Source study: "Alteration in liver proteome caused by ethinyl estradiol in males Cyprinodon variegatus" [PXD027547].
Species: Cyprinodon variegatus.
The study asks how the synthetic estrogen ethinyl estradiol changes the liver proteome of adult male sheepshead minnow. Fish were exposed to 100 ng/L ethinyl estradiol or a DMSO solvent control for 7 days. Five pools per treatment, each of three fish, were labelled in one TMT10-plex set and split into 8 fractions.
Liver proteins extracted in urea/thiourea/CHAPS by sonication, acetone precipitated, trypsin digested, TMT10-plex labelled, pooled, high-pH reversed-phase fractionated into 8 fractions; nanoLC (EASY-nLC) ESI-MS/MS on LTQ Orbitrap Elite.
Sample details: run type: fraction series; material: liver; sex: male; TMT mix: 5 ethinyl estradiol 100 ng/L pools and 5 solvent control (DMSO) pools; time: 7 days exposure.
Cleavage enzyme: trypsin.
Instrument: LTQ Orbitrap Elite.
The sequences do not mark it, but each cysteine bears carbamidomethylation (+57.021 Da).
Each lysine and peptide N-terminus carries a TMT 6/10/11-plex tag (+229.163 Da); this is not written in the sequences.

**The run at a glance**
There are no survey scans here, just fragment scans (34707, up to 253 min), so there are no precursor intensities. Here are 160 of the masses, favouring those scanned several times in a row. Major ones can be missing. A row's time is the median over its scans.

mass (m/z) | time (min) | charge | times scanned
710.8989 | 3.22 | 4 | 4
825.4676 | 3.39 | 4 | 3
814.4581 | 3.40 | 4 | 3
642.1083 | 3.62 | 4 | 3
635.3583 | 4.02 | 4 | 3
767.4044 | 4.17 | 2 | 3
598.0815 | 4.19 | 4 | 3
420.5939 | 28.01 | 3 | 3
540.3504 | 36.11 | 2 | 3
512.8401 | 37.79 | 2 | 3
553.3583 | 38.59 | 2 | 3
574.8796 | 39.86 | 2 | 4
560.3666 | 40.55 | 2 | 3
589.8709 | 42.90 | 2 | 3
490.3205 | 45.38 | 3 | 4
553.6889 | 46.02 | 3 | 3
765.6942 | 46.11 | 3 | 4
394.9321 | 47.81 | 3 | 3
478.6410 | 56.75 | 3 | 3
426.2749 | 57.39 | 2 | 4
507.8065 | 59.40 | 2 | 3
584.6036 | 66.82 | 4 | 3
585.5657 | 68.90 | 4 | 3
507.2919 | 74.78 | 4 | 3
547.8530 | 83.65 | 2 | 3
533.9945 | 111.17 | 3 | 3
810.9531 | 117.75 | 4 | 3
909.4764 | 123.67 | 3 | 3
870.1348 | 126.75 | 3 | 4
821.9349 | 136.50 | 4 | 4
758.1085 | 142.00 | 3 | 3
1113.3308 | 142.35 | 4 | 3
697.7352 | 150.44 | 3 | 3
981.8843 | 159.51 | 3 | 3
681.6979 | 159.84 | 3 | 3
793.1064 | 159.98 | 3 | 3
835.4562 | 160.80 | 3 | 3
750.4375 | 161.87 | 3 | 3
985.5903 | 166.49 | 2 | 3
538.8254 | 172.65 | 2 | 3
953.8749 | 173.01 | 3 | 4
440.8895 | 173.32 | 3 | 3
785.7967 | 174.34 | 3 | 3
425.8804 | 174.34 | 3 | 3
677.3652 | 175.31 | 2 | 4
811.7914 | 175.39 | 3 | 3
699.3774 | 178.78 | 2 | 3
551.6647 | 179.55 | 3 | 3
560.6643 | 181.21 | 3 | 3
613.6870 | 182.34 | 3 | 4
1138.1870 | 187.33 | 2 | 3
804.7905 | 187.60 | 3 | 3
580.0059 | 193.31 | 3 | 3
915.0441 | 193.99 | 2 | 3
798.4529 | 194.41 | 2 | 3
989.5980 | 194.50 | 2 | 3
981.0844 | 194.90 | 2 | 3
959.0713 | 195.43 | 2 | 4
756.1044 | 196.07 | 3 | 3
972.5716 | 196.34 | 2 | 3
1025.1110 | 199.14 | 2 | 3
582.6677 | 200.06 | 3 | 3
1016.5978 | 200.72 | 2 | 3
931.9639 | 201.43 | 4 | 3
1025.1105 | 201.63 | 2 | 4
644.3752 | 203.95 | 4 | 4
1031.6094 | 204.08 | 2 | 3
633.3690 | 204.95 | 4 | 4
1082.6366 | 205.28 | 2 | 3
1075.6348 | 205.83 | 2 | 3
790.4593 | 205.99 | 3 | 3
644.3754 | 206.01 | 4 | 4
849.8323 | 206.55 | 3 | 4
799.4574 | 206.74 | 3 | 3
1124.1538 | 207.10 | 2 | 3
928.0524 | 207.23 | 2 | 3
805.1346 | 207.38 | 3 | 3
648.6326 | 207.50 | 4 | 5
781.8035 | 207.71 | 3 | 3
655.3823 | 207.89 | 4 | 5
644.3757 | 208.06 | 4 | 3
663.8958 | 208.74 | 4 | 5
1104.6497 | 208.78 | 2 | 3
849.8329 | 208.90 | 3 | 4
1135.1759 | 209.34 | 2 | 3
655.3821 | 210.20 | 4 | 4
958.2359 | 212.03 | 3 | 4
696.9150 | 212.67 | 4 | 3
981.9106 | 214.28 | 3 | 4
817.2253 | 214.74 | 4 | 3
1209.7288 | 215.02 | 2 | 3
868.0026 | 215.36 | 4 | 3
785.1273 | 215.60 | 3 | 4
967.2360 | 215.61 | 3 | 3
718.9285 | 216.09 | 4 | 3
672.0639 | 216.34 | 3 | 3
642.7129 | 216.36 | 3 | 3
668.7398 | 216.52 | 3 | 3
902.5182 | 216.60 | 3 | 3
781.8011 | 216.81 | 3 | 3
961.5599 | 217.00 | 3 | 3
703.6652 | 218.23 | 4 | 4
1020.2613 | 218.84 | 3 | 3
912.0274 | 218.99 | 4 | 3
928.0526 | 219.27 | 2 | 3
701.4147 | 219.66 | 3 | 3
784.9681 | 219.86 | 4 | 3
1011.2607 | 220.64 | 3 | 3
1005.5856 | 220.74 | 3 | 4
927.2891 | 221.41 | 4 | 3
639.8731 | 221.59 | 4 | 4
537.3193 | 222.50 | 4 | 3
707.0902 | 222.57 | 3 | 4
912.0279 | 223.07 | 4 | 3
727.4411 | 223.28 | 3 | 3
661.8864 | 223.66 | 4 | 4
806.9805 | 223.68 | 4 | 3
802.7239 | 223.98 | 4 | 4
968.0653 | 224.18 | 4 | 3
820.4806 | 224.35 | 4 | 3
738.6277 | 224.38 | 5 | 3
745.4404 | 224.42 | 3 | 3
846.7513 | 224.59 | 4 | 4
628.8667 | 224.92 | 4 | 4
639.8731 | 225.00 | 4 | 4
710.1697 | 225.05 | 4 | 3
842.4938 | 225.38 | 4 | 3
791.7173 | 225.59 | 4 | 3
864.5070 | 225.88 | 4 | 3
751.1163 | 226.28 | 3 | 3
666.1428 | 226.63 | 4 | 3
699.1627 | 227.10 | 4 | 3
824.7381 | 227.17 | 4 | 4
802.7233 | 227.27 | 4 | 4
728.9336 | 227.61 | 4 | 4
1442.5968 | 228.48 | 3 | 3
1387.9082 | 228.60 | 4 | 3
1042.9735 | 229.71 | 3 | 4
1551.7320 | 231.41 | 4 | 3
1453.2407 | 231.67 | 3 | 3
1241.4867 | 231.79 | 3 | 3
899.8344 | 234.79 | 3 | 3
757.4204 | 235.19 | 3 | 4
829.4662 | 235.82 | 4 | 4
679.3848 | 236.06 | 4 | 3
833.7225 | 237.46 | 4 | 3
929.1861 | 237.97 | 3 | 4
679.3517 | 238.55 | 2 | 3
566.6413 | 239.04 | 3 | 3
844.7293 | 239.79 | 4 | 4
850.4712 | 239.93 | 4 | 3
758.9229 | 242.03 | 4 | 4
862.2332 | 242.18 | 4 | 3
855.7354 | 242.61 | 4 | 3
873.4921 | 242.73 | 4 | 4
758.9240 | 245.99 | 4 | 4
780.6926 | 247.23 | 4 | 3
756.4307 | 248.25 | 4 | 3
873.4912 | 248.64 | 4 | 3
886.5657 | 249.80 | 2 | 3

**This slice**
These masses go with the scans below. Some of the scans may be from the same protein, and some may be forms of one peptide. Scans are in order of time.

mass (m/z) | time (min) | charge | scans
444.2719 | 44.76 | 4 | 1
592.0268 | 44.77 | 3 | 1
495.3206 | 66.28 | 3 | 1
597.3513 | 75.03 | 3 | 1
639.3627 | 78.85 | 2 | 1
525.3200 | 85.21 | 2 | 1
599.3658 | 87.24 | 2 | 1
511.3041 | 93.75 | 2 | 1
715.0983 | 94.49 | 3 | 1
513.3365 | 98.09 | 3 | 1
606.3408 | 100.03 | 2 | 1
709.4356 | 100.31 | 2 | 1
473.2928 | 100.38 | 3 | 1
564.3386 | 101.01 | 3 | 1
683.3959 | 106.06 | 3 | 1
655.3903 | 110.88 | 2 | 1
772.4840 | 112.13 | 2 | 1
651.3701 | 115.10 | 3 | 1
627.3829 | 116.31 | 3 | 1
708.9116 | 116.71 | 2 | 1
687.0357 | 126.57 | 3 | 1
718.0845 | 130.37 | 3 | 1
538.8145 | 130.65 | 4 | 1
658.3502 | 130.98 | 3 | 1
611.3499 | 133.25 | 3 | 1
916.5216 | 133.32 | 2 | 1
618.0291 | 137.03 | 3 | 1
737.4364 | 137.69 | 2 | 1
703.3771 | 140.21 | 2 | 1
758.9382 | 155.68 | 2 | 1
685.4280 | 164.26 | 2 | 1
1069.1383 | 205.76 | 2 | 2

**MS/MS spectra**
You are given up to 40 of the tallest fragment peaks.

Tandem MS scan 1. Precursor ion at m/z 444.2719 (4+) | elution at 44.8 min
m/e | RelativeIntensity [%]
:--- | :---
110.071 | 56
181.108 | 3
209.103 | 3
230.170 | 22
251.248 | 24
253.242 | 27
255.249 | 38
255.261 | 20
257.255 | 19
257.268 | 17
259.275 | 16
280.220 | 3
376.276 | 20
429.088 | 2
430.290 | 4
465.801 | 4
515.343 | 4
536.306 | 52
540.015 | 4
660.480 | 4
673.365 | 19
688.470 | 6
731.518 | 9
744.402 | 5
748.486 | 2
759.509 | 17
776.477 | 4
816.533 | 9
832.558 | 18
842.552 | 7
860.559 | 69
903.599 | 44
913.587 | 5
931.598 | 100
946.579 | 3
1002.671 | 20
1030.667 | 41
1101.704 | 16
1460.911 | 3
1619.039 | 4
Proposed peptide: KTATAVAHCK (confident)
From: Small ribosomal subunit protein uS9 (A0A3Q2EBC2)
Labelled peaks:
| m/z | ion |
|---|---|
| 110.071 | imm(H) |
| 181.108 | int AH-CO |
| 209.103 | int AH |
| 230.170 | tag ion |
| 376.276 | y(1) |
| 536.306 | y(2) |
| 660.480 | a(2) |
| 673.365 | y(3) |
| 688.470 | b(2) |
| 731.518 | a(3) |
| 744.402 | y(4) |
| 759.509 | b(3) |
| 842.552 | b(4)-H2O |
| 860.559 | b(4) |
| 903.599 | a(5) |
| 913.587 | b(5)-H2O |
| 931.598 | b(5) |
| 1002.671 | a(6) |
| 1030.667 | b(6) |
| 1101.704 | b(7) |

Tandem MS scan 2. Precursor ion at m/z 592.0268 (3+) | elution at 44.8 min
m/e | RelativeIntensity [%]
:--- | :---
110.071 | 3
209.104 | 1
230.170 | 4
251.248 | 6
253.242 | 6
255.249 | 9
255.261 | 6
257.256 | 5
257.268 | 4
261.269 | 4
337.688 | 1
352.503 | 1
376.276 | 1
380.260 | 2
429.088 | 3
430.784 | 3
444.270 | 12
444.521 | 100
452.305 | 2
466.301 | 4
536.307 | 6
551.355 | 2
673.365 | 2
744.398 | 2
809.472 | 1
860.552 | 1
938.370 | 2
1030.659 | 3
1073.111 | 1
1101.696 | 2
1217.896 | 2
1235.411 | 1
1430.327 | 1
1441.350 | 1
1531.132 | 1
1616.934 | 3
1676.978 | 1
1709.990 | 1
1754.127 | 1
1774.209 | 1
The same neutral mass as scan 1, at another charge and at about the same time. The peaks in common include scan 1's b(4), b(6), b(7), y(1), y(2), y(3) and y(4).
Proposed peptide: KTATAVAHCK (probable)
From: Small ribosomal subunit protein uS9 (A0A3Q2EBC2)
Labelled peaks:
| m/z | ion |
|---|---|
| 110.071 | imm(H) |
| 230.170 | tag ion |
| 376.276 | y(1) |
| 380.260 | b(3)²⁺ |
| 430.784 | b(4)²⁺ |
| 466.301 | b(5)²⁺ |
| 536.307 | y(2) |
| 551.355 | b(7)²⁺ |
| 673.365 | y(3) |
| 744.398 | y(4) |
| 860.552 | b(4) |
| 1030.659 | b(6) |
| 1101.696 | b(7) |

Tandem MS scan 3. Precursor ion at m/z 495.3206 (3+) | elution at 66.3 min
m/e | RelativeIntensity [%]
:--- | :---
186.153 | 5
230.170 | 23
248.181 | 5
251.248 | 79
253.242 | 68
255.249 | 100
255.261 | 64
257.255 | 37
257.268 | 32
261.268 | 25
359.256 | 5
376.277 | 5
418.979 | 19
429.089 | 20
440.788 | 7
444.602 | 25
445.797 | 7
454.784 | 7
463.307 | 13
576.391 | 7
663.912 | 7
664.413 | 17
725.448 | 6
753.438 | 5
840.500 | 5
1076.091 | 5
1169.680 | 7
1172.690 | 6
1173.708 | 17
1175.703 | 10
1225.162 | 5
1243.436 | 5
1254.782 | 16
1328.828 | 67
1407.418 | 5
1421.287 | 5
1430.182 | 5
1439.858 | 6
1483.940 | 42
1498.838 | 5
Proposed peptide: GKTYISK (probable)
From: 6-phosphofructo-2-kinase/fructose-2,6-bisphosphatase-like (A0A3Q2DUV8)
Labelled peaks:
| m/z | ion |
|---|---|
| 230.170 | tag ion |
| 376.277 | y(1) |
| 454.784 | b(4)²⁺ |
| 463.307 | y(2) |
| 576.391 | y(3) |
| 840.500 | y(5) |
| 1483.940 | precursor |

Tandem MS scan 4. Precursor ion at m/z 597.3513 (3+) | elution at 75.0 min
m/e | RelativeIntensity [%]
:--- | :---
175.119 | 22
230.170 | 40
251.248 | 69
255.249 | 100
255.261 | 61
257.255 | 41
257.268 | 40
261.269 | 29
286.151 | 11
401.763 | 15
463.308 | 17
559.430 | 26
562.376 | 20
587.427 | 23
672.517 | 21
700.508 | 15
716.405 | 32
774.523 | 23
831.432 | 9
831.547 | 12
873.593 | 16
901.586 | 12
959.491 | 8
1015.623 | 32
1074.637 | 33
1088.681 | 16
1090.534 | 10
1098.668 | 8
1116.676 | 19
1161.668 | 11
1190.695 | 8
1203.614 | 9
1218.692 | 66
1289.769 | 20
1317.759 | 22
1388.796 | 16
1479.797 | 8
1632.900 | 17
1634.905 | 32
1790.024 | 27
Proposed peptide: KLMQDSGVAVQR (confident)
From: Succinate--CoA ligase [GDP-forming] subunit beta, mitochondrial (SUCLG2, A0A3Q2C7K3)
Labelled peaks:
| m/z | ion |
|---|---|
| 175.119 | y(1) |
| 230.170 | tag ion |
| 286.151 | y(2)-NH3 |
| 559.430 | a(1) |
| 587.427 | b(1) |
| 672.517 | a(2) |
| 700.508 | b(2) |
| 716.405 | y(7) |
| 831.432 | y(8) |
| 831.547 | b(3) |
| 959.491 | y(9) |
| 1074.637 | b(5) |
| 1090.534 | y(10) |
| 1161.668 | b(6) |
| 1190.695 | a(7) |
| 1203.614 | y(11) |
| 1218.692 | b(7) |
| 1289.769 | a(8) |
| 1317.759 | b(8) |
| 1388.796 | b(9) |
| 1790.024 | precursor |
Probable second peptide in the scan: KSQVNTIVSK (3+), giving y(2) 463.308, y(3) 562.376, b(4) 901.586, b(5) 1015.623, b(6) 1116.676

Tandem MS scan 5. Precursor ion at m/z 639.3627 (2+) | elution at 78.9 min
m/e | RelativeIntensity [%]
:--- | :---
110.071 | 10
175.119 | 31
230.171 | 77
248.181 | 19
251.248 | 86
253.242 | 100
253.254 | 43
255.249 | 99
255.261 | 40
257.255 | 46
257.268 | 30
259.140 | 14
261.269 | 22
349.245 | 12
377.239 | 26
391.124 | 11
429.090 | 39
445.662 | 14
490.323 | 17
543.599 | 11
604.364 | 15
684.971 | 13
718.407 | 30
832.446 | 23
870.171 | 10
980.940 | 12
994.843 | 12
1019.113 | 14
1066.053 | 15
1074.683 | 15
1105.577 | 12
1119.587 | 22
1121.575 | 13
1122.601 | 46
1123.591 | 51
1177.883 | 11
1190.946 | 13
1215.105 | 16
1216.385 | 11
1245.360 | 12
Proposed peptide: FINNNAVTR (confident)
From: Cullin-1 (A0A3Q2GDZ7)
Labelled peaks:
| m/z | ion |
|---|---|
| 175.119 | y(1) |
| 230.171 | tag ion |
| 259.140 | y(2)-NH3 |
| 349.245 | a(1) |
| 377.239 | b(1) |
| 490.323 | b(2) |
| 604.364 | b(3) |
| 718.407 | b(4) |
| 832.446 | b(5) |

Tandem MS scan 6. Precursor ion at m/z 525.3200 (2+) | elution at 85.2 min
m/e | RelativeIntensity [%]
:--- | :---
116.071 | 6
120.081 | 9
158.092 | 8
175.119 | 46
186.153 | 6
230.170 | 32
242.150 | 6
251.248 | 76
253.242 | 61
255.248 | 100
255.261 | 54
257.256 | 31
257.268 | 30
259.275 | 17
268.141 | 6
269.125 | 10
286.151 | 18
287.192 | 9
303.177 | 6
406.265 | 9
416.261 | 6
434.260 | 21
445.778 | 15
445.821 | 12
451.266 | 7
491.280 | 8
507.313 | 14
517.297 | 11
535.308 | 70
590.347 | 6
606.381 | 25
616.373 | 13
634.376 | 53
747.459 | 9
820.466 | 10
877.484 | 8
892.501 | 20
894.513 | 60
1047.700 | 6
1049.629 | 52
Proposed peptide: GFTVIQR (confident)
From: Fibrinogen gamma chain (A0A3Q2FUE5)
Labelled peaks:
| m/z | ion |
|---|---|
| 120.081 | imm(F) |
| 158.092 | y(1)-NH3 |
| 175.119 | y(1) |
| 230.170 | tag ion |
| 286.151 | y(2)-NH3 |
| 287.192 | b(1) |
| 303.177 | y(2) |
| 406.265 | a(2) |
| 416.261 | y(3) |
| 434.260 | b(2) |
| 507.313 | a(3) |
| 517.297 | b(3)-H2O |
| 535.308 | b(3) |
| 606.381 | a(4) |
| 616.373 | y(5) |
| 634.376 | b(4) |
| 747.459 | b(5) |
| 1049.629 | precursor |

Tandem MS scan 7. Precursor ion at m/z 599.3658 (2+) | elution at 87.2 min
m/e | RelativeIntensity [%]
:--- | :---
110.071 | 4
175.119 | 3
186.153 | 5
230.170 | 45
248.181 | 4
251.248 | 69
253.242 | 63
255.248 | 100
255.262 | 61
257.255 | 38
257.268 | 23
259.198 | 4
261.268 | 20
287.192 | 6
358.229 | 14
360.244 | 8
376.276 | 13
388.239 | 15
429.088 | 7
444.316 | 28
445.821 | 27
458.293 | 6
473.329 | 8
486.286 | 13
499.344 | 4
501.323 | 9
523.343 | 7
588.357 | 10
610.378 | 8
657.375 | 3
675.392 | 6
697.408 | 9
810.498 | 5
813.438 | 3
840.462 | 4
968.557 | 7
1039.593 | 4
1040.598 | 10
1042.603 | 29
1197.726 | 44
Proposed peptide: GTISSFK (probable)
From: a variant or close relative of Plastin-3 (A0A3Q2G5Y3)
Labelled peaks:
| m/z | ion |
|---|---|
| 230.170 | tag ion |
| 259.198 | a(1) |
| 287.192 | b(1) |
| 360.244 | a(2) |
| 376.276 | y(1) |
| 388.239 | b(2) |
| 473.329 | a(3) |
| 501.323 | b(3) |
| 523.343 | y(2) |
| 588.357 | b(4) |
| 610.378 | y(3) |
| 657.375 | b(5)-H2O |
| 675.392 | b(5) |
| 697.408 | y(4) |
| 810.498 | y(5) |
| 1197.726 | precursor |

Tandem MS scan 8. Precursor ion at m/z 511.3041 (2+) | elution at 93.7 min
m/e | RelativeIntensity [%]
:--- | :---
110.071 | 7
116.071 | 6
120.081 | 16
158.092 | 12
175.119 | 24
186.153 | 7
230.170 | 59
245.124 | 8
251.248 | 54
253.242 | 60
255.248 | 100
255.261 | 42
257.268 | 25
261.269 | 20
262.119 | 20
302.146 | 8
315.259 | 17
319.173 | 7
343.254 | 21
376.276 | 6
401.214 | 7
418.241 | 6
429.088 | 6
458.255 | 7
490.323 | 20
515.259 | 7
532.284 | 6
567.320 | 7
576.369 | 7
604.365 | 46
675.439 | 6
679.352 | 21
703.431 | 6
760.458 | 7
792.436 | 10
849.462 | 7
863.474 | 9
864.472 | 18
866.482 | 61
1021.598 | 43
Proposed peptide: IFNVGSR (confident)
From: 6-phosphofructo-2-kinase/fructose-2,6-bisphosphatase-like (A0A3Q2DUV8)
Labelled peaks:
| m/z | ion |
|---|---|
| 120.081 | imm(F) |
| 158.092 | y(1)-NH3 |
| 175.119 | y(1) |
| 230.170 | tag ion |
| 245.124 | y(2)-NH3 |
| 302.146 | y(3)-NH3 |
| 315.259 | a(1) |
| 319.173 | y(3) |
| 343.254 | b(1) |
| 401.214 | y(4)-NH3 |
| 418.241 | y(4) |
| 490.323 | b(2) |
| 515.259 | y(5)-NH3 |
| 532.284 | y(5) |
| 576.369 | a(3) |
| 604.365 | b(3) |
| 675.439 | a(4) |
| 679.352 | y(6) |
| 703.431 | b(4) |
| 760.458 | b(5) |
| 1021.598 | precursor |

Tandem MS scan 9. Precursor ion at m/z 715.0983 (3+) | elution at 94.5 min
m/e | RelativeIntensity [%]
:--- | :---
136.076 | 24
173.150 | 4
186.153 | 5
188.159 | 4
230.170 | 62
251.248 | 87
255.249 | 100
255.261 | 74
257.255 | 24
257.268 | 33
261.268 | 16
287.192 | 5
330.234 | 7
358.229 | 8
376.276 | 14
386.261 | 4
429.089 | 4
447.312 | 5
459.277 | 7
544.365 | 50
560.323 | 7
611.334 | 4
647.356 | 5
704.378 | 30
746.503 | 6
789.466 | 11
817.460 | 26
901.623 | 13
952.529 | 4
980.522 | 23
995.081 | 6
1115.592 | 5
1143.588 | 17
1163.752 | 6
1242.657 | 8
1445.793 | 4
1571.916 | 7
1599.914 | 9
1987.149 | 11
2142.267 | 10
Proposed peptide: GATTSGLYYVKPAK (confident)
From: Fibrinogen gamma chain (A0A3Q2FUE5)
Labelled peaks:
| m/z | ion |
|---|---|
| 136.076 | imm(Y) |
| 230.170 | tag ion |
| 287.192 | b(1) |
| 330.234 | a(2) |
| 358.229 | b(2) |
| 376.276 | y(1) |
| 447.312 | y(2) |
| 459.277 | b(3) |
| 544.365 | y(3) |
| 560.323 | b(4) |
| 647.356 | b(5) |
| 704.378 | b(6) |
| 789.466 | a(7) |
| 817.460 | b(7) |
| 901.623 | y(4) |
| 952.529 | a(8) |
| 980.522 | b(8) |
| 1115.592 | a(9) |
| 1143.588 | b(9) |
| 1163.752 | y(6) |
| 1242.657 | b(10) |
| 1571.916 | a(11) |
| 1599.914 | b(11) |

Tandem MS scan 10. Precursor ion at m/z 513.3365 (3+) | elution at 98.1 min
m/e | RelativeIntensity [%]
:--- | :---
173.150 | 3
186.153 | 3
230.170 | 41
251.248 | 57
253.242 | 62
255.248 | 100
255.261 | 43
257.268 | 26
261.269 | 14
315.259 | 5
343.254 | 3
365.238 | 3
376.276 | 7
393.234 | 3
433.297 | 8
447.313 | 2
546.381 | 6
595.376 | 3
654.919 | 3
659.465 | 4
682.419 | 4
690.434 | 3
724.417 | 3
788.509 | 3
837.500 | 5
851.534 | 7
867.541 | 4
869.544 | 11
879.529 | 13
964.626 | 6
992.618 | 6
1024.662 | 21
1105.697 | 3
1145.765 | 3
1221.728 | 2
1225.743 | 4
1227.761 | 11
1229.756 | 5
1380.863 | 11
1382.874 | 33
Proposed peptide: YKELLGK (probable)
From: Sarcosine dehydrogenase, mitochondrial (A0A3Q2FSY5)
Labelled peaks:
| m/z | ion |
|---|---|
| 230.170 | tag ion |
| 365.238 | a(1) |
| 376.276 | y(1) |
| 393.234 | b(1) |
| 433.297 | y(2) |
| 546.381 | y(3) |
| 659.465 | y(4) |
| 788.509 | y(5) |
| 851.534 | a(3) |
| 879.529 | b(3) |
| 964.626 | a(4) |
| 992.618 | b(4) |
| 1105.697 | b(5) |
| 1145.765 | y(6) |

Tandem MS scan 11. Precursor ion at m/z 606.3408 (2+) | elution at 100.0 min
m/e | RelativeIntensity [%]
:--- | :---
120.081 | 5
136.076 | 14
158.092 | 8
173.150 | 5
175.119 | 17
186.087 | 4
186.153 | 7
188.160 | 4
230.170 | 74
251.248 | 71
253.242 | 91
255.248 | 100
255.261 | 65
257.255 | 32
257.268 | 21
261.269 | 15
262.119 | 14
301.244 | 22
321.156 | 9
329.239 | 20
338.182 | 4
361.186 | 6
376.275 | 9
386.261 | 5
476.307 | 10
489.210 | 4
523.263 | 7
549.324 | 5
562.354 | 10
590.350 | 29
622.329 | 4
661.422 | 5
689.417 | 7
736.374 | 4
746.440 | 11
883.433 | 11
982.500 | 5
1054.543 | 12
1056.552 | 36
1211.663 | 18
Proposed peptide: VFNVGQYR (confident)
From: 6-phosphofructo-2-kinase/fructose-2,6-bisphosphatase-like (A0A3Q2DUV8)
Labelled peaks:
| m/z | ion |
|---|---|
| 120.081 | imm(F) |
| 136.076 | imm(Y) |
| 158.092 | y(1)-NH3 |
| 175.119 | y(1) |
| 230.170 | tag ion |
| 301.244 | a(1) |
| 321.156 | y(2)-NH3 |
| 329.239 | b(1) |
| 338.182 | y(2) |
| 361.186 | int FNV |
| 476.307 | b(2) |
| 523.263 | y(4) |
| 562.354 | a(3) |
| 590.350 | b(3) |
| 622.329 | y(5) |
| 661.422 | a(4) |
| 689.417 | b(4) |
| 736.374 | y(6) |
| 746.440 | b(5) |

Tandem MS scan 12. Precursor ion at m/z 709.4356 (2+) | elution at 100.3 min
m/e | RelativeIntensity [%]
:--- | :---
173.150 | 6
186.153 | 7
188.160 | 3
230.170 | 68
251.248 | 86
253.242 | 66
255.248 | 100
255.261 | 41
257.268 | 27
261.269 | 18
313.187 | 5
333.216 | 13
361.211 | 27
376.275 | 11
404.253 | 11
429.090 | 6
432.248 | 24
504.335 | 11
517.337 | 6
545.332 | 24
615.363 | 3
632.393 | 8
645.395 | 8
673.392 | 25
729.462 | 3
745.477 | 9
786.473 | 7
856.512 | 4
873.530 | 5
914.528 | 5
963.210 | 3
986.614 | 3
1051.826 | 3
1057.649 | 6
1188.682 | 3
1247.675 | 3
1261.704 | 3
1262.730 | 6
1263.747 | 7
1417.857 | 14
Proposed peptide: MALQLQQK (confident)
From: Fibrinogen gamma chain (A0A3Q2FUE5)
Labelled peaks:
| m/z | ion |
|---|---|
| 230.170 | tag ion |
| 313.187 | int ALQ |
| 333.216 | a(1) |
| 361.211 | b(1) |
| 376.275 | y(1) |
| 404.253 | a(2) |
| 432.248 | b(2) |
| 504.335 | y(2) |
| 517.337 | a(3) |
| 545.332 | b(3) |
| 615.363 | y(3)-NH3 |
| 632.393 | y(3) |
| 645.395 | a(4) |
| 673.392 | b(4) |
| 745.477 | y(4) |
| 786.473 | b(5) |
| 856.512 | y(5)-NH3 |
| 873.530 | y(5) |
| 914.528 | b(6) |
| 986.614 | y(6) |
| 1057.649 | y(7) |
| 1417.857 | precursor |

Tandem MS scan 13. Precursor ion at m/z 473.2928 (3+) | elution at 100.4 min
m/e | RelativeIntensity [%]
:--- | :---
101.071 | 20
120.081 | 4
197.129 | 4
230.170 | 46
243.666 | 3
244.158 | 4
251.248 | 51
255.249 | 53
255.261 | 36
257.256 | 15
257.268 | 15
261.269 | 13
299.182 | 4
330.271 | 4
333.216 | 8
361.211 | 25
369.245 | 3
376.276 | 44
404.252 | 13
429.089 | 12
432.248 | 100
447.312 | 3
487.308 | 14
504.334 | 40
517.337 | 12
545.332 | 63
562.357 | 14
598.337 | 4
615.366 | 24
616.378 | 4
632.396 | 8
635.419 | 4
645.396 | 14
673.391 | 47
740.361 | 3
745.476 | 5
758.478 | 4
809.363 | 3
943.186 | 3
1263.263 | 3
Same neutral mass as scan 12, in a different charge state and at about the same time. Recurring here: that scan's b(1), b(2), b(3), b(4), y(1), y(2), y(3) and y(4).
Proposed peptide: MALQLQQK (confident)
From: Fibrinogen gamma chain (A0A3Q2FUE5)
Labelled peaks:
| m/z | ion |
|---|---|
| 101.071 | imm(Q) |
| 230.170 | tag ion |
| 244.158 | y(2)-NH3²⁺ |
| 333.216 | a(1) |
| 361.211 | b(1) |
| 376.276 | y(1) |
| 404.252 | a(2) |
| 432.248 | b(2) |
| 487.308 | y(2)-NH3 |
| 504.334 | y(2) |
| 517.337 | a(3) |
| 545.332 | b(3) |
| 615.366 | y(3)-NH3 |
| 632.396 | y(3) |
| 645.396 | a(4) |
| 673.391 | b(4) |
| 745.476 | y(4) |

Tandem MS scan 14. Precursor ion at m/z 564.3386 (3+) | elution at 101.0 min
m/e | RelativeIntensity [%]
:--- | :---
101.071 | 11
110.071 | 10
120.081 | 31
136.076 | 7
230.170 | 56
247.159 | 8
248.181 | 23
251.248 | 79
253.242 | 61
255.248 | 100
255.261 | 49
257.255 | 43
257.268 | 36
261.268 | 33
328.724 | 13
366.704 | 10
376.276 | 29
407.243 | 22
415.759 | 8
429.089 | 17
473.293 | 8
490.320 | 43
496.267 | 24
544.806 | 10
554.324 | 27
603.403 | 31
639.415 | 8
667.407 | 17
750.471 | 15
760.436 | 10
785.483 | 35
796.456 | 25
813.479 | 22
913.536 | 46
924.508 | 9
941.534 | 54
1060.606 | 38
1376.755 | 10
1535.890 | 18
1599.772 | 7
Proposed peptide: RQGLEQFLNK (confident)
From: Sorting nexin-3 (A0A3Q2DL99)
Labelled peaks:
| m/z | ion |
|---|---|
| 101.071 | imm(Q) |
| 120.081 | imm(F) |
| 230.170 | tag ion |
| 376.276 | y(1) |
| 407.243 | b(5)²⁺ |
| 473.293 | y(2)-NH3 |
| 490.320 | y(2) |
| 544.806 | b(7)²⁺ |
| 554.324 | b(3)-NH3 |
| 603.403 | y(3) |
| 667.407 | b(4)-NH3 |
| 750.471 | y(4) |
| 785.483 | a(5) |
| 796.456 | b(5)-NH3 |
| 813.479 | b(5) |
| 913.536 | a(6) |
| 924.508 | b(6)-NH3 |
| 941.534 | b(6) |

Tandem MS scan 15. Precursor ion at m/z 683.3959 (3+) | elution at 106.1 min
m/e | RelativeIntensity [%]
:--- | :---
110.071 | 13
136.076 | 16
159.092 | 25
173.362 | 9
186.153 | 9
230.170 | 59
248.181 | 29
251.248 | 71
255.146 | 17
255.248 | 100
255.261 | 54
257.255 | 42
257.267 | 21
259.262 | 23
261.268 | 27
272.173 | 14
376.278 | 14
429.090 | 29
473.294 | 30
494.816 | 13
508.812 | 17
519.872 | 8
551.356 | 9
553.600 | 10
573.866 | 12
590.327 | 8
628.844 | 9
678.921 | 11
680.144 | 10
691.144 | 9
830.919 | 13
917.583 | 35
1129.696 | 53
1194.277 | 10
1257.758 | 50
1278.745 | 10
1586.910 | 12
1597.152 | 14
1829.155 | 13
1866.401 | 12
Proposed peptide: KTEQALQVWYAPR (probable)
From: Cell adhesion molecule 3 (A0A3Q2CTU0)
Labelled peaks:
| m/z | ion |
|---|---|
| 136.076 | imm(Y) |
| 159.092 | imm(W) |
| 230.170 | tag ion |
| 255.146 | y(2)-NH3 |
| 272.173 | y(2) |
| 473.294 | b(4)²⁺ |
| 508.812 | b(5)²⁺ |
| 678.921 | b(8)²⁺ |
| 1129.696 | b(6) |
| 1257.758 | b(7) |

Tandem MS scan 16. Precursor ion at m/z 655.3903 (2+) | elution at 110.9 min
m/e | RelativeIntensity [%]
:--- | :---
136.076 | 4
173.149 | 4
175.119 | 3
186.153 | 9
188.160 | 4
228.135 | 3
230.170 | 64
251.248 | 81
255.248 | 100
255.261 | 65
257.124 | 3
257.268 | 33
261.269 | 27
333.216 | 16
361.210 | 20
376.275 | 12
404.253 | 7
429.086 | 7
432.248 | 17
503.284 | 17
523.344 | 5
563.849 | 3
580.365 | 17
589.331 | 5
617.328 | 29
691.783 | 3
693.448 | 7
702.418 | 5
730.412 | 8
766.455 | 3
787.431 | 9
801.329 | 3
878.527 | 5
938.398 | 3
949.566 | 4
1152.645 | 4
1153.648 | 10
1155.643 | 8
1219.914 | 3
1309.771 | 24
Proposed peptide: MAANLGFK (confident)
From: Succinate--CoA ligase [GDP-forming] subunit beta, mitochondrial (SUCLG2, A0A3Q2C7K3)
Labelled peaks:
| m/z | ion |
|---|---|
| 230.170 | tag ion |
| 257.124 | int AAN |
| 333.216 | a(1) |
| 361.210 | b(1) |
| 376.275 | y(1) |
| 404.253 | y(5)²⁺ |
| 432.248 | b(2) |
| 503.284 | b(3) |
| 523.344 | y(2) |
| 580.365 | y(3) |
| 589.331 | a(4) |
| 617.328 | b(4) |
| 693.448 | y(4) |
| 702.418 | a(5) |
| 730.412 | b(5) |
| 787.431 | b(6) |
| 878.527 | y(6) |
| 949.566 | y(7) |
| 1309.771 | precursor |

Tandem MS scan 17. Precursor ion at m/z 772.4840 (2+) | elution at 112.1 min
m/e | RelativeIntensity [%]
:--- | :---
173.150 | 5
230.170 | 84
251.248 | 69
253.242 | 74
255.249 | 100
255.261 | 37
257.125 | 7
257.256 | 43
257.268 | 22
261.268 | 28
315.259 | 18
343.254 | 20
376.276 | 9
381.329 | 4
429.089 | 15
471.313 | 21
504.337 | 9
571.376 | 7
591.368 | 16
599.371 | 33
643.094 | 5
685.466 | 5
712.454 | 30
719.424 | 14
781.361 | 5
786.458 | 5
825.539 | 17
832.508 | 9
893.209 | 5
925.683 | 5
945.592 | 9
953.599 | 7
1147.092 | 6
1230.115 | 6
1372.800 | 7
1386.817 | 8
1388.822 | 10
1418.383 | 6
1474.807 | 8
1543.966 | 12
Proposed peptide: IQQLIQSQK (confident)
From: Rapunzel 4 (A0A3Q2CU70)
Labelled peaks:
| m/z | ion |
|---|---|
| 230.170 | tag ion |
| 315.259 | a(1) |
| 343.254 | b(1) |
| 376.276 | y(1) |
| 471.313 | b(2) |
| 504.337 | y(2) |
| 571.376 | a(3) |
| 591.368 | y(3) |
| 599.371 | b(3) |
| 712.454 | b(4) |
| 719.424 | y(4) |
| 825.539 | b(5) |
| 832.508 | y(5) |
| 945.592 | y(6) |
| 953.599 | b(6) |
| 1543.966 | precursor |

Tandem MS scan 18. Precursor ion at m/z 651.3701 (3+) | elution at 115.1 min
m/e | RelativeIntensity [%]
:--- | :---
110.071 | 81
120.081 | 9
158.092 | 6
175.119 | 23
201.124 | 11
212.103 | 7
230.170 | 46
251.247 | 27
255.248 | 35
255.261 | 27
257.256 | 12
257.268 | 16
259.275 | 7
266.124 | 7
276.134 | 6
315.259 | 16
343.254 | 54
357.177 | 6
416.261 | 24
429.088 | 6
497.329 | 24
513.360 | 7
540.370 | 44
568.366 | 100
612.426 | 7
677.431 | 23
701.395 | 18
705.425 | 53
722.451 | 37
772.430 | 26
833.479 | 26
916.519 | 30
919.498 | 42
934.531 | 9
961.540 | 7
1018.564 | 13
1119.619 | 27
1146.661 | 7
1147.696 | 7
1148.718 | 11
Proposed peptide: LPGAHQTVFAGIDQIR (likely)
Labelled peaks:
| m/z | ion |
|---|---|
| 110.071 | imm(H) |
| 120.081 | imm(F) |
| 158.092 | y(1)-NH3 |
| 175.119 | y(1) |
| 201.124 | int TV |
| 230.170 | tag ion |
| 266.124 | int HQ |
| 276.134 | int FAG |
| 315.259 | a(1) |
| 343.254 | b(1) |
| 357.177 | int IDQ |
| 416.261 | y(3) |
| 497.329 | b(3) |
| 540.370 | a(4) |
| 568.366 | b(4) |
| 677.431 | a(5) |
| 701.395 | y(6) |
| 705.425 | b(5) |
| 772.430 | y(7) |
| 833.479 | b(6) |
| 916.519 | b(7)-H2O |
| 919.498 | y(8) |
| 934.531 | b(7) |
| 1018.564 | y(9) |
| 1119.619 | y(10) |

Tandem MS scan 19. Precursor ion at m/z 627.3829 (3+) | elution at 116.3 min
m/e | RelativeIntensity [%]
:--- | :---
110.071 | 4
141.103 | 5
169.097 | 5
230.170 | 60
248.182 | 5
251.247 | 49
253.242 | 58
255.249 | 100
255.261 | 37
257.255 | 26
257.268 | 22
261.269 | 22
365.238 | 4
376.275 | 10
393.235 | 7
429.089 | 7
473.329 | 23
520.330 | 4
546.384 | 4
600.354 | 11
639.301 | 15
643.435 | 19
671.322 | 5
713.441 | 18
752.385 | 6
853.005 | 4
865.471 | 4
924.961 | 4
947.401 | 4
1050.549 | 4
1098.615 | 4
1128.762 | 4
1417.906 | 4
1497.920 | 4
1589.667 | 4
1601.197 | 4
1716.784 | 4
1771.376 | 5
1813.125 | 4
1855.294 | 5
Proposed peptide: YMDILNAKPK (probable)
From: Rapunzel 4 (A0A3Q2CU70)
Labelled peaks:
| m/z | ion |
|---|---|
| 230.170 | tag ion |
| 365.238 | a(1) |
| 376.275 | y(1) |
| 393.235 | b(1) |
| 473.329 | y(2) |
| 639.301 | b(3) |
| 752.385 | b(4) |
| 865.471 | b(5) |
| 1050.549 | b(7) |

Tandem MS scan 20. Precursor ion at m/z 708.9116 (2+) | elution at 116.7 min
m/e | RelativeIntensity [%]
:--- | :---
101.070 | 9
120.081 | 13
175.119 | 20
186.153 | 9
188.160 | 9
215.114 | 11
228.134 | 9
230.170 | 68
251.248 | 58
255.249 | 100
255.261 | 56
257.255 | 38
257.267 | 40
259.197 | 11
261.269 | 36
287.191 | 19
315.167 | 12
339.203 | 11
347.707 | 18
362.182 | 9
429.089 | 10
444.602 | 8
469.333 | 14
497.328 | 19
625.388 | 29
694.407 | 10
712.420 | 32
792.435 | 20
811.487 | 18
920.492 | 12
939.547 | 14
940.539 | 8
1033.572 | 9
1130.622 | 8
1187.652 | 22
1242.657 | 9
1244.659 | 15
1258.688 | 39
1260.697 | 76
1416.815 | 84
Proposed peptide: GPLQSVQVFGR (confident)
From: Small ribosomal subunit protein uS9 (A0A3Q2EBC2)
Labelled peaks:
| m/z | ion |
|---|---|
| 101.070 | imm(Q) |
| 120.081 | imm(F) |
| 175.119 | y(1) |
| 215.114 | y(2)-NH3 |
| 230.170 | tag ion |
| 259.197 | a(1) |
| 287.191 | b(1) |
| 315.167 | int QSV |
| 339.203 | int PLQ |
| 362.182 | y(3)-NH3 |
| 469.333 | a(3) |
| 497.328 | b(3) |
| 625.388 | b(4) |
| 694.407 | b(5)-H2O |
| 712.420 | b(5) |
| 792.435 | y(7) |
| 811.487 | b(6) |
| 920.492 | y(8) |
| 939.547 | b(7) |
| 1033.572 | y(9) |
| 1130.622 | y(10) |
| 1416.815 | precursor |

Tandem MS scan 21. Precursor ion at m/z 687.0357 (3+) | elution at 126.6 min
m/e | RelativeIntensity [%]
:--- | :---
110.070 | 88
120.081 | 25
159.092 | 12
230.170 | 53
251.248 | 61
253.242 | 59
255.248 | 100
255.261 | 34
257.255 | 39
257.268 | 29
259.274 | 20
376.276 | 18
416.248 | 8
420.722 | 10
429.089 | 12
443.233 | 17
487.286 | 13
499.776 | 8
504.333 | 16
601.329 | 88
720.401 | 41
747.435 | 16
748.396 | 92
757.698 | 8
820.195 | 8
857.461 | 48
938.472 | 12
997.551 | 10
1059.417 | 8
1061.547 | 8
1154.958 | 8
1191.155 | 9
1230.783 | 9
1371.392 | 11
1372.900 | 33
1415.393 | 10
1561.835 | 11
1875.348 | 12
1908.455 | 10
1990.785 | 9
Proposed peptide: WANFHLENAGWQK (confident)
From: Plastin-3 (A0A3Q2G5Y3)
Labelled peaks:
| m/z | ion |
|---|---|
| 110.070 | imm(H) |
| 120.081 | imm(F) |
| 159.092 | imm(W) |
| 230.170 | tag ion |
| 376.276 | y(1) |
| 416.248 | b(1) |
| 443.233 | b(5)²⁺ |
| 487.286 | b(2) |
| 499.776 | b(6)²⁺ |
| 504.333 | y(2) |
| 601.329 | b(3) |
| 720.401 | a(4) |
| 747.435 | y(4) |
| 748.396 | b(4) |
| 1061.547 | y(7) |

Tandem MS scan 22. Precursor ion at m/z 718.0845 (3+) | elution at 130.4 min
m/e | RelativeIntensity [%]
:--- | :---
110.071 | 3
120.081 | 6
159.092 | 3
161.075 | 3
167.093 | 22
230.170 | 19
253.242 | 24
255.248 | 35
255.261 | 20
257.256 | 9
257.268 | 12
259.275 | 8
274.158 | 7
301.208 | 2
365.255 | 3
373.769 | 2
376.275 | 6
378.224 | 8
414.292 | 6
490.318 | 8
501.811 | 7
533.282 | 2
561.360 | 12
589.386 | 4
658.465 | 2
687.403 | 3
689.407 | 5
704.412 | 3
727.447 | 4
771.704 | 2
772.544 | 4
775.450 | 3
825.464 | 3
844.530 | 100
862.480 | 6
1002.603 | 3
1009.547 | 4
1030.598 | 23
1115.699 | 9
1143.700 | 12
Proposed peptide: KAADWLFSADVNK (confident)
From: Sarcosine dehydrogenase, mitochondrial (A0A3Q2FSY5)
Labelled peaks:
| m/z | ion |
|---|---|
| 120.081 | imm(F) |
| 159.092 | imm(W) |
| 230.170 | tag ion |
| 365.255 | b(3)²⁺ |
| 376.275 | y(1) |
| 490.318 | y(2) |
| 589.386 | y(3) |
| 658.465 | b(2) |
| 689.407 | b(8)²⁺ |
| 704.412 | y(4) |
| 775.450 | y(5) |
| 844.530 | b(4) |
| 862.480 | y(6) |
| 1009.547 | y(7) |
| 1030.598 | b(5) |
| 1115.699 | a(6) |
| 1143.700 | b(6) |

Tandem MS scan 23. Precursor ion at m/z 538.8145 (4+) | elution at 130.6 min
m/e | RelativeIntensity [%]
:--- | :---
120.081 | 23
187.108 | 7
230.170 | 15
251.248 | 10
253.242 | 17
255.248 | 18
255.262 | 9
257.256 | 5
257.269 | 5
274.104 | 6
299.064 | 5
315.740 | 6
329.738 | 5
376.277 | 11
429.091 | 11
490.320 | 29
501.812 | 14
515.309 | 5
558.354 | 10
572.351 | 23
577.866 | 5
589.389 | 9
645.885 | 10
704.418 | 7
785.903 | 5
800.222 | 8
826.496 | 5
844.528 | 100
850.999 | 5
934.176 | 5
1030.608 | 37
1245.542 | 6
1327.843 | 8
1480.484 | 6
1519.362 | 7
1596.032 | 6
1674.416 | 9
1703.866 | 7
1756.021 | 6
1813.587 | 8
The same neutral mass as scan 22, in a different charge state and at about the same time. Recurring here: scan 22's b(4), b(5), y(1), y(2), y(3) and y(4).
Proposed peptide: KAADWLFSADVNK (confident)
From: Sarcosine dehydrogenase, mitochondrial (A0A3Q2FSY5)
Labelled peaks:
| m/z | ion |
|---|---|
| 120.081 | imm(F) |
| 230.170 | tag ion |
| 274.104 | int SAD |
| 329.738 | b(2)²⁺ |
| 376.277 | y(1) |
| 490.320 | y(2) |
| 572.351 | b(6)²⁺ |
| 589.389 | y(3) |
| 645.885 | b(7)²⁺ |
| 704.418 | y(4) |
| 844.528 | b(4) |
| 1030.608 | b(5) |

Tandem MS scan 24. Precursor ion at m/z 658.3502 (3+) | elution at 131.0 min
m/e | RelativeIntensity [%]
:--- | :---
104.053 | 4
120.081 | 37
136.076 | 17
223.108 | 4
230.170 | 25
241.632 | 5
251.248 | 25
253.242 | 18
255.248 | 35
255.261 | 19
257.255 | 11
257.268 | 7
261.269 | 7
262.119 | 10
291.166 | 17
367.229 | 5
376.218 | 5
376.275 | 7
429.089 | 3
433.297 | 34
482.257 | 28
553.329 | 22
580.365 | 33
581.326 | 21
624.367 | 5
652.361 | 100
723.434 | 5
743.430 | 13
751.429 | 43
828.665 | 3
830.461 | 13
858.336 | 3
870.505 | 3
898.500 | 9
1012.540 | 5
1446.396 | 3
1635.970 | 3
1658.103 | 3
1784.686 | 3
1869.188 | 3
Proposed peptide: HDVAVFNMSYFGK (confident)
From: Sarcosine dehydrogenase, mitochondrial (A0A3Q2FSY5)
Labelled peaks:
| m/z | ion |
|---|---|
| 104.053 | imm(M) |
| 120.081 | imm(F) |
| 136.076 | imm(Y) |
| 230.170 | tag ion |
| 241.632 | b(2)²⁺ |
| 262.119 | int FN |
| 291.166 | b(3)²⁺ |
| 367.229 | b(1) |
| 376.218 | b(5)²⁺ |
| 376.275 | y(1) |
| 433.297 | y(2) |
| 482.257 | b(2) |
| 553.329 | a(3) |
| 580.365 | y(3) |
| 581.326 | b(3) |
| 624.367 | a(4) |
| 652.361 | b(4) |
| 723.434 | a(5) |
| 743.430 | y(4) |
| 751.429 | b(5) |
| 830.461 | y(5) |
| 870.505 | a(6) |
| 898.500 | b(6) |
| 1012.540 | b(7) |

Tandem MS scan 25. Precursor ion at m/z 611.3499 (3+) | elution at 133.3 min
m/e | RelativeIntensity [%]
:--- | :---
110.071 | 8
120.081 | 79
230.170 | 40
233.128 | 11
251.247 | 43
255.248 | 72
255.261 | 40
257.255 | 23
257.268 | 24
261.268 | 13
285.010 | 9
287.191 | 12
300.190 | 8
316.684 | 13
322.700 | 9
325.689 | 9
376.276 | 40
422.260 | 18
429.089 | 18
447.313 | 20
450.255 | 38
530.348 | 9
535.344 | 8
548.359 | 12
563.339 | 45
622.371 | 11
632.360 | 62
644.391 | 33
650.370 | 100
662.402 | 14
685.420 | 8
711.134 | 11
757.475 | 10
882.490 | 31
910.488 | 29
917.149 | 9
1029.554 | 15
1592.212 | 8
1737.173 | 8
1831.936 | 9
Proposed peptide: GYISPYFINTAK (confident)
From: 60 kDa heat shock protein, mitochondrial (A0A3Q2DP15)
Labelled peaks:
| m/z | ion |
|---|---|
| 120.081 | imm(F) |
| 230.170 | tag ion |
| 287.191 | b(1) |
| 322.700 | y(4)-H2O²⁺ |
| 376.276 | y(1) |
| 422.260 | a(2) |
| 447.313 | y(2) |
| 450.255 | b(2) |
| 530.348 | y(3)-H2O |
| 535.344 | a(3) |
| 548.359 | y(3) |
| 563.339 | b(3) |
| 622.371 | a(4) |
| 632.360 | b(4)-H2O |
| 644.391 | y(4)-H2O |
| 650.370 | b(4) |
| 662.402 | y(4) |
| 757.475 | y(5)-H2O |
| 882.490 | a(6) |
| 910.488 | b(6) |

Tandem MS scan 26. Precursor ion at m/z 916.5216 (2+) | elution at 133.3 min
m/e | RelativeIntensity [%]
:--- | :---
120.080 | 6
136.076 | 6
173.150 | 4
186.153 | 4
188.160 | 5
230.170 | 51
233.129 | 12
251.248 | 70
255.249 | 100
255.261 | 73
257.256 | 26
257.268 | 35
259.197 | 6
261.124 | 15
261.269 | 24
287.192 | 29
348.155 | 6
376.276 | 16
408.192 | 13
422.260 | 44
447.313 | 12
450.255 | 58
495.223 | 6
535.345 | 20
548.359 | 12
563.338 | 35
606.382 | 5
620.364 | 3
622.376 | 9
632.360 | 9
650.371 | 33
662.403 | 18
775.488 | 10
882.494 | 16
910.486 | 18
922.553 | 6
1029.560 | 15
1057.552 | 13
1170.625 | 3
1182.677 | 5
Same neutral mass as scan 25, in a different charge state and at about the same time. The peaks in common include that scan's b(2), b(3), b(4), b(6), y(1), y(2), y(3) and y(4).
Proposed peptide: GYISPYFINTAK (confident)
From: 60 kDa heat shock protein, mitochondrial (A0A3Q2DP15)
Labelled peaks:
| m/z | ion |
|---|---|
| 120.080 | imm(F) |
| 136.076 | imm(Y) |
| 230.170 | tag ion |
| 233.129 | int PY-CO |
| 259.197 | a(1) |
| 261.124 | int PY |
| 287.192 | b(1) |
| 348.155 | int SPY |
| 376.276 | y(1) |
| 408.192 | int PYF |
| 422.260 | a(2) |
| 447.313 | y(2) |
| 450.255 | b(2) |
| 495.223 | int SPYF |
| 535.345 | a(3) |
| 548.359 | y(3) |
| 563.338 | b(3) |
| 622.376 | a(4) |
| 632.360 | b(4)-H2O |
| 650.371 | b(4) |
| 662.403 | y(4) |
| 775.488 | y(5) |
| 882.494 | a(6) |
| 910.486 | b(6) |
| 922.553 | y(6) |
| 1029.560 | a(7) |
| 1057.552 | b(7) |
| 1182.677 | y(8) |

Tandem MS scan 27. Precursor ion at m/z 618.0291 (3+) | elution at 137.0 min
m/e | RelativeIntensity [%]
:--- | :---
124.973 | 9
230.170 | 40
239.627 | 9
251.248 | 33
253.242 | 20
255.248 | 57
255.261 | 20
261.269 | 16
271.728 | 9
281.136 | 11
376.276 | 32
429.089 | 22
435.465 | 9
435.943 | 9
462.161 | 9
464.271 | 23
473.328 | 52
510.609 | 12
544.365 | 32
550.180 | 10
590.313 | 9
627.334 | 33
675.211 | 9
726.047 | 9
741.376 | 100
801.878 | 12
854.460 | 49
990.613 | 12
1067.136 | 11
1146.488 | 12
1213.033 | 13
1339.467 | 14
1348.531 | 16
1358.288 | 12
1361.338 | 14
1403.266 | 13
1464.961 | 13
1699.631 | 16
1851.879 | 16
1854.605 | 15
Proposed peptide: AYYNILNQVAPK (confident)
From: a variant or close relative of Plastin-3 (A0A3Q2G5Y3)
Labelled peaks:
| m/z | ion |
|---|---|
| 230.170 | tag ion |
| 376.276 | y(1) |
| 464.271 | b(2) |
| 473.328 | y(2) |
| 544.365 | y(3) |
| 627.334 | b(3) |
| 741.376 | b(4) |
| 854.460 | b(5) |

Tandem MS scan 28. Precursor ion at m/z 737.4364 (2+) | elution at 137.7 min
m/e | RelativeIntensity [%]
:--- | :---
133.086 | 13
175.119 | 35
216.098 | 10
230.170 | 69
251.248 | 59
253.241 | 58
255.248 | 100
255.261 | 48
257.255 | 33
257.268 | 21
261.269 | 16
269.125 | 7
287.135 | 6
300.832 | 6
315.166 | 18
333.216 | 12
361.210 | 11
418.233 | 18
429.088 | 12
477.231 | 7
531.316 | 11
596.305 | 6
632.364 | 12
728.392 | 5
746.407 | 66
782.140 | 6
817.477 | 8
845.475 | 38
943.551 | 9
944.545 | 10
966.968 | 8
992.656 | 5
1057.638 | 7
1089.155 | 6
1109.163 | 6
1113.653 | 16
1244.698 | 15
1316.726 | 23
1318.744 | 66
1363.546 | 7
Proposed peptide: MGLTNVVLLER (confident)
From: Sarcosine dehydrogenase, mitochondrial (A0A3Q2FSY5)
Labelled peaks:
| m/z | ion |
|---|---|
| 175.119 | y(1) |
| 230.170 | tag ion |
| 287.135 | y(2)-NH3 |
| 315.166 | int TNV |
| 333.216 | a(1) |
| 361.210 | b(1) |
| 418.233 | b(2) |
| 531.316 | b(3) |
| 632.364 | b(4) |
| 728.392 | b(5)-H2O |
| 746.407 | b(5) |
| 817.477 | a(6) |
| 845.475 | b(6) |
| 943.551 | y(8) |
| 944.545 | b(7) |
| 1057.638 | b(8) |
| 1113.653 | y(10) |

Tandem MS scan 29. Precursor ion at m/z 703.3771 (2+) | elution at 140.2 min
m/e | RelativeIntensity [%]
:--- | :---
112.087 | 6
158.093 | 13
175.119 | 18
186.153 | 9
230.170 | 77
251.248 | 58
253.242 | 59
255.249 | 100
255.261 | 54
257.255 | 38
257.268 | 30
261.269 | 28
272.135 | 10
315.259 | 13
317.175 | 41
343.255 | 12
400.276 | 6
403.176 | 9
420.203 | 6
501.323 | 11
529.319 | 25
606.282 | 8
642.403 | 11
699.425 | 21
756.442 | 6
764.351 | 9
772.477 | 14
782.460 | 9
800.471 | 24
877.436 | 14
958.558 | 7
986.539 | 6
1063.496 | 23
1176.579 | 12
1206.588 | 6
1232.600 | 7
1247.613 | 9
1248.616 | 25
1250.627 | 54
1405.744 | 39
Proposed peptide: LGELGTWMGGR (confident)
From: ATP synthase membrane subunit f (A0A3Q2EA08)
Labelled peaks:
| m/z | ion |
|---|---|
| 112.087 | imm(R-NH3) |
| 158.093 | y(1)-NH3 |
| 175.119 | y(1) |
| 230.170 | tag ion |
| 272.135 | y(3)-NH3 |
| 315.259 | a(1) |
| 343.255 | b(1) |
| 400.276 | b(2) |
| 403.176 | y(4)-NH3 |
| 420.203 | y(4) |
| 501.323 | a(3) |
| 529.319 | b(3) |
| 606.282 | y(5) |
| 642.403 | b(4) |
| 699.425 | b(5) |
| 764.351 | y(7) |
| 772.477 | a(6) |
| 782.460 | b(6)-H2O |
| 800.471 | b(6) |
| 877.436 | y(8) |
| 1063.496 | y(10) |
| 1405.744 | precursor |

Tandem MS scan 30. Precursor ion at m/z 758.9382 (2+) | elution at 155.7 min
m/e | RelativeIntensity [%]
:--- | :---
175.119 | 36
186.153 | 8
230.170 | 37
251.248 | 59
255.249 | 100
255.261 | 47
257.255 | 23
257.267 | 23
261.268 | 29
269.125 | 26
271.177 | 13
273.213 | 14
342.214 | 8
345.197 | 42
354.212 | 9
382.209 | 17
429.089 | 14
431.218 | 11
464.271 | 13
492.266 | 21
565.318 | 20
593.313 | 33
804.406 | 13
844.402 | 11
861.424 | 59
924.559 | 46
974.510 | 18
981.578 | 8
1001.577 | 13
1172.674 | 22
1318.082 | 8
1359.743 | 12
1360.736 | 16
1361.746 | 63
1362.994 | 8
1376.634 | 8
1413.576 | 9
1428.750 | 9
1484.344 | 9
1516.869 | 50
Proposed peptide: DFTPNGLLAAIR (confident)
From: ATP synthase membrane subunit f (A0A3Q2EA08)
Labelled peaks:
| m/z | ion |
|---|---|
| 175.119 | y(1) |
| 230.170 | tag ion |
| 269.125 | int PNG |
| 271.177 | y(2)-NH3 |
| 342.214 | y(3)-NH3 |
| 345.197 | b(1) |
| 382.209 | int PNGL |
| 464.271 | a(2) |
| 492.266 | b(2) |
| 565.318 | a(3) |
| 593.313 | b(3) |
| 804.406 | b(5) |
| 844.402 | b(6)-NH3 |
| 861.424 | b(6) |
| 924.559 | y(9) |
| 974.510 | b(7) |
| 1172.674 | y(11) |
| 1516.869 | precursor |

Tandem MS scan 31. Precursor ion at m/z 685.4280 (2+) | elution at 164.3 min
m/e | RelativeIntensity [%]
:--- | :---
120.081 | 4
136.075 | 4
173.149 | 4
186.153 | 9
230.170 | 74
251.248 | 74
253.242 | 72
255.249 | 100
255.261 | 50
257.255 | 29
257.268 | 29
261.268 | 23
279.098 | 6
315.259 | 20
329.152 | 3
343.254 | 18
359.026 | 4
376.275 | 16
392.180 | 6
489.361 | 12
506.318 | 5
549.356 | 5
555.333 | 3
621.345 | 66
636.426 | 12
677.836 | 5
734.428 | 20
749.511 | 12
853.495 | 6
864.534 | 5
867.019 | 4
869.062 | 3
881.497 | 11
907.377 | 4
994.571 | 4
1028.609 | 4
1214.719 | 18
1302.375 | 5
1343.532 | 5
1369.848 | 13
Proposed peptide: LYDLFLK (confident)
From: Succinate--CoA ligase [GDP-forming] subunit beta, mitochondrial (SUCLG2, A0A3Q2C7K3)
Labelled peaks:
| m/z | ion |
|---|---|
| 120.081 | imm(F) |
| 136.075 | imm(Y) |
| 230.170 | tag ion |
| 315.259 | a(1) |
| 343.254 | b(1) |
| 376.275 | y(1) |
| 392.180 | int YDL |
| 489.361 | y(2) |
| 506.318 | b(2) |
| 621.345 | b(3) |
| 636.426 | y(3) |
| 734.428 | b(4) |
| 749.511 | y(4) |
| 864.534 | y(5) |
| 881.497 | b(5) |
| 994.571 | b(6) |
| 1369.848 | precursor |

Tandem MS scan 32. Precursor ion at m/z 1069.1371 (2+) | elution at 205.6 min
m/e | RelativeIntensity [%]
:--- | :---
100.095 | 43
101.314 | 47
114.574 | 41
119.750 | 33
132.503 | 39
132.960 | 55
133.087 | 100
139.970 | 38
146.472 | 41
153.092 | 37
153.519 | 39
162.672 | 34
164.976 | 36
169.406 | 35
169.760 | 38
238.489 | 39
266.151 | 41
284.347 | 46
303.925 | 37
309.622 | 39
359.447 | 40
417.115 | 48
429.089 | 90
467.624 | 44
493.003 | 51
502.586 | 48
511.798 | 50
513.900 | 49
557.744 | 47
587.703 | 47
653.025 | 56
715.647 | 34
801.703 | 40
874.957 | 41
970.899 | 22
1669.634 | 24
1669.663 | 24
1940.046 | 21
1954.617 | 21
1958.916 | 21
Proposed peptide: not identified

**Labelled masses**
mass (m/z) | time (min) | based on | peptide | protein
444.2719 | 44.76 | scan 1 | KTATAVAHCK | Small ribosomal subunit protein uS9 (A0A3Q2EBC2)
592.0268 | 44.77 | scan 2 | KTATAVAHCK | Small ribosomal subunit protein uS9 (A0A3Q2EBC2)
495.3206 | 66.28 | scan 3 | GKTYISK | 6-phosphofructo-2-kinase/fructose-2,6-bisphosphatase-like (A0A3Q2DUV8)
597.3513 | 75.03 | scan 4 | KLMQDSGVAVQR | SUCLG2
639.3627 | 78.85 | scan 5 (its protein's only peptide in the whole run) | FINNNAVTR | Cullin-1 (A0A3Q2GDZ7) (rests on one peptide)
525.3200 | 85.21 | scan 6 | GFTVIQR | Fibrinogen gamma chain (A0A3Q2FUE5)
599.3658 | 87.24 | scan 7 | GTISSFK | a variant or close relative of Plastin-3 (A0A3Q2G5Y3)
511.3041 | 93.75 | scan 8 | IFNVGSR | 6-phosphofructo-2-kinase/fructose-2,6-bisphosphatase-like (A0A3Q2DUV8)
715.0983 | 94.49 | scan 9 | GATTSGLYYVKPAK | Fibrinogen gamma chain (A0A3Q2FUE5)
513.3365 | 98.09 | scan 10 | YKELLGK | Sarcosine dehydrogenase, mitochondrial (A0A3Q2FSY5)
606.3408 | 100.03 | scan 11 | VFNVGQYR | 6-phosphofructo-2-kinase/fructose-2,6-bisphosphatase-like (A0A3Q2DUV8)
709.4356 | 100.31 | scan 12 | MALQLQQK | Fibrinogen gamma chain (A0A3Q2FUE5)
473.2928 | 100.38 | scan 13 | MALQLQQK | Fibrinogen gamma chain (A0A3Q2FUE5)
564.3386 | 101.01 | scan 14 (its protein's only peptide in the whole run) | RQGLEQFLNK | Sorting nexin-3 (A0A3Q2DL99) (rests on one peptide)
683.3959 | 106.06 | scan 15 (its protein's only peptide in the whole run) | KTEQALQVWYAPR | Cell adhesion molecule 3 (A0A3Q2CTU0) (rests on one peptide)
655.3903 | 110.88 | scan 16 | MAANLGFK | SUCLG2
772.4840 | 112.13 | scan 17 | IQQLIQSQK | Rapunzel 4 (A0A3Q2CU70)
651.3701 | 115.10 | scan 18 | LPGAHQTVFAGIDQIR (uncertain) | -
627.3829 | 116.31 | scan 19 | YMDILNAKPK | Rapunzel 4 (A0A3Q2CU70)
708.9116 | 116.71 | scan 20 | GPLQSVQVFGR | Small ribosomal subunit protein uS9 (A0A3Q2EBC2)
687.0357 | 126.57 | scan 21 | WANFHLENAGWQK | Plastin-3 (A0A3Q2G5Y3)
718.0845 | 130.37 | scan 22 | KAADWLFSADVNK | Sarcosine dehydrogenase, mitochondrial (A0A3Q2FSY5)
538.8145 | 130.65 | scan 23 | KAADWLFSADVNK | Sarcosine dehydrogenase, mitochondrial (A0A3Q2FSY5)
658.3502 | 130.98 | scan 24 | HDVAVFNMSYFGK | Sarcosine dehydrogenase, mitochondrial (A0A3Q2FSY5)
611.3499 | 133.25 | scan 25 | GYISPYFINTAK | 60 kDa heat shock protein, mitochondrial (A0A3Q2DP15)
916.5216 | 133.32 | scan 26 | GYISPYFINTAK | 60 kDa heat shock protein, mitochondrial (A0A3Q2DP15)
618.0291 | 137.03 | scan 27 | AYYNILNQVAPK | a variant or close relative of Plastin-3 (A0A3Q2G5Y3)
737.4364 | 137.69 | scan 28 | MGLTNVVLLER | Sarcosine dehydrogenase, mitochondrial (A0A3Q2FSY5)
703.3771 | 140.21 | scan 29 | LGELGTWMGGR | ATP synthase membrane subunit f (A0A3Q2EA08)
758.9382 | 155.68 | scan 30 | DFTPNGLLAAIR | ATP synthase membrane subunit f (A0A3Q2EA08)
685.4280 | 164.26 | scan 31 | LYDLFLK | SUCLG2
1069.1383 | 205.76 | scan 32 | not assigned | -

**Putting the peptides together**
- Scans 1, 2 and 20: 2 peptides of Small ribosomal subunit protein uS9 (A0A3Q2EBC2). These scans cover residues 5-15 and 17-26 of its 146 residues.
- Scans 3, 8 and 11: 3 peptides of 6-phosphofructo-2-kinase/fructose-2,6-bisphosphatase-like (A0A3Q2DUV8). These scans cover residues 52-58, 73-80 and 219-225 of its 470 residues.
- Scans 4, 16 and 31: 3 peptides of Succinate--CoA ligase [GDP-forming] subunit beta, mitochondrial (SUCLG2, A0A3Q2C7K3). These scans cover residues 47-58, 207-214 and 228-234 of its 431 residues.
- Scans 6, 9, 12 and 13: 3 peptides of Fibrinogen gamma chain (A0A3Q2FUE5). These scans cover residues 147-154, 180-193 and 210-216 of its 432 residues.
- Scans 7, 21 and 27: 3 peptides of Plastin-3 (A0A3Q2G5Y3) or of its close relatives.
- Scans 10, 22, 23, 24 and 28: 4 peptides of Sarcosine dehydrogenase, mitochondrial (A0A3Q2FSY5). These scans cover residues 85-95, 535-541, 563-575 and 585-597 of its 916 residues.
- Scans 17 and 19: 2 peptides of Rapunzel 4 (A0A3Q2CU70). These scans cover residues 111-120 and 327-335 of its 391 residues.
- Scans 29 and 30: 2 peptides of ATP synthase membrane subunit f (A0A3Q2EA08). These scans cover residues 16-38 of its 126 residues.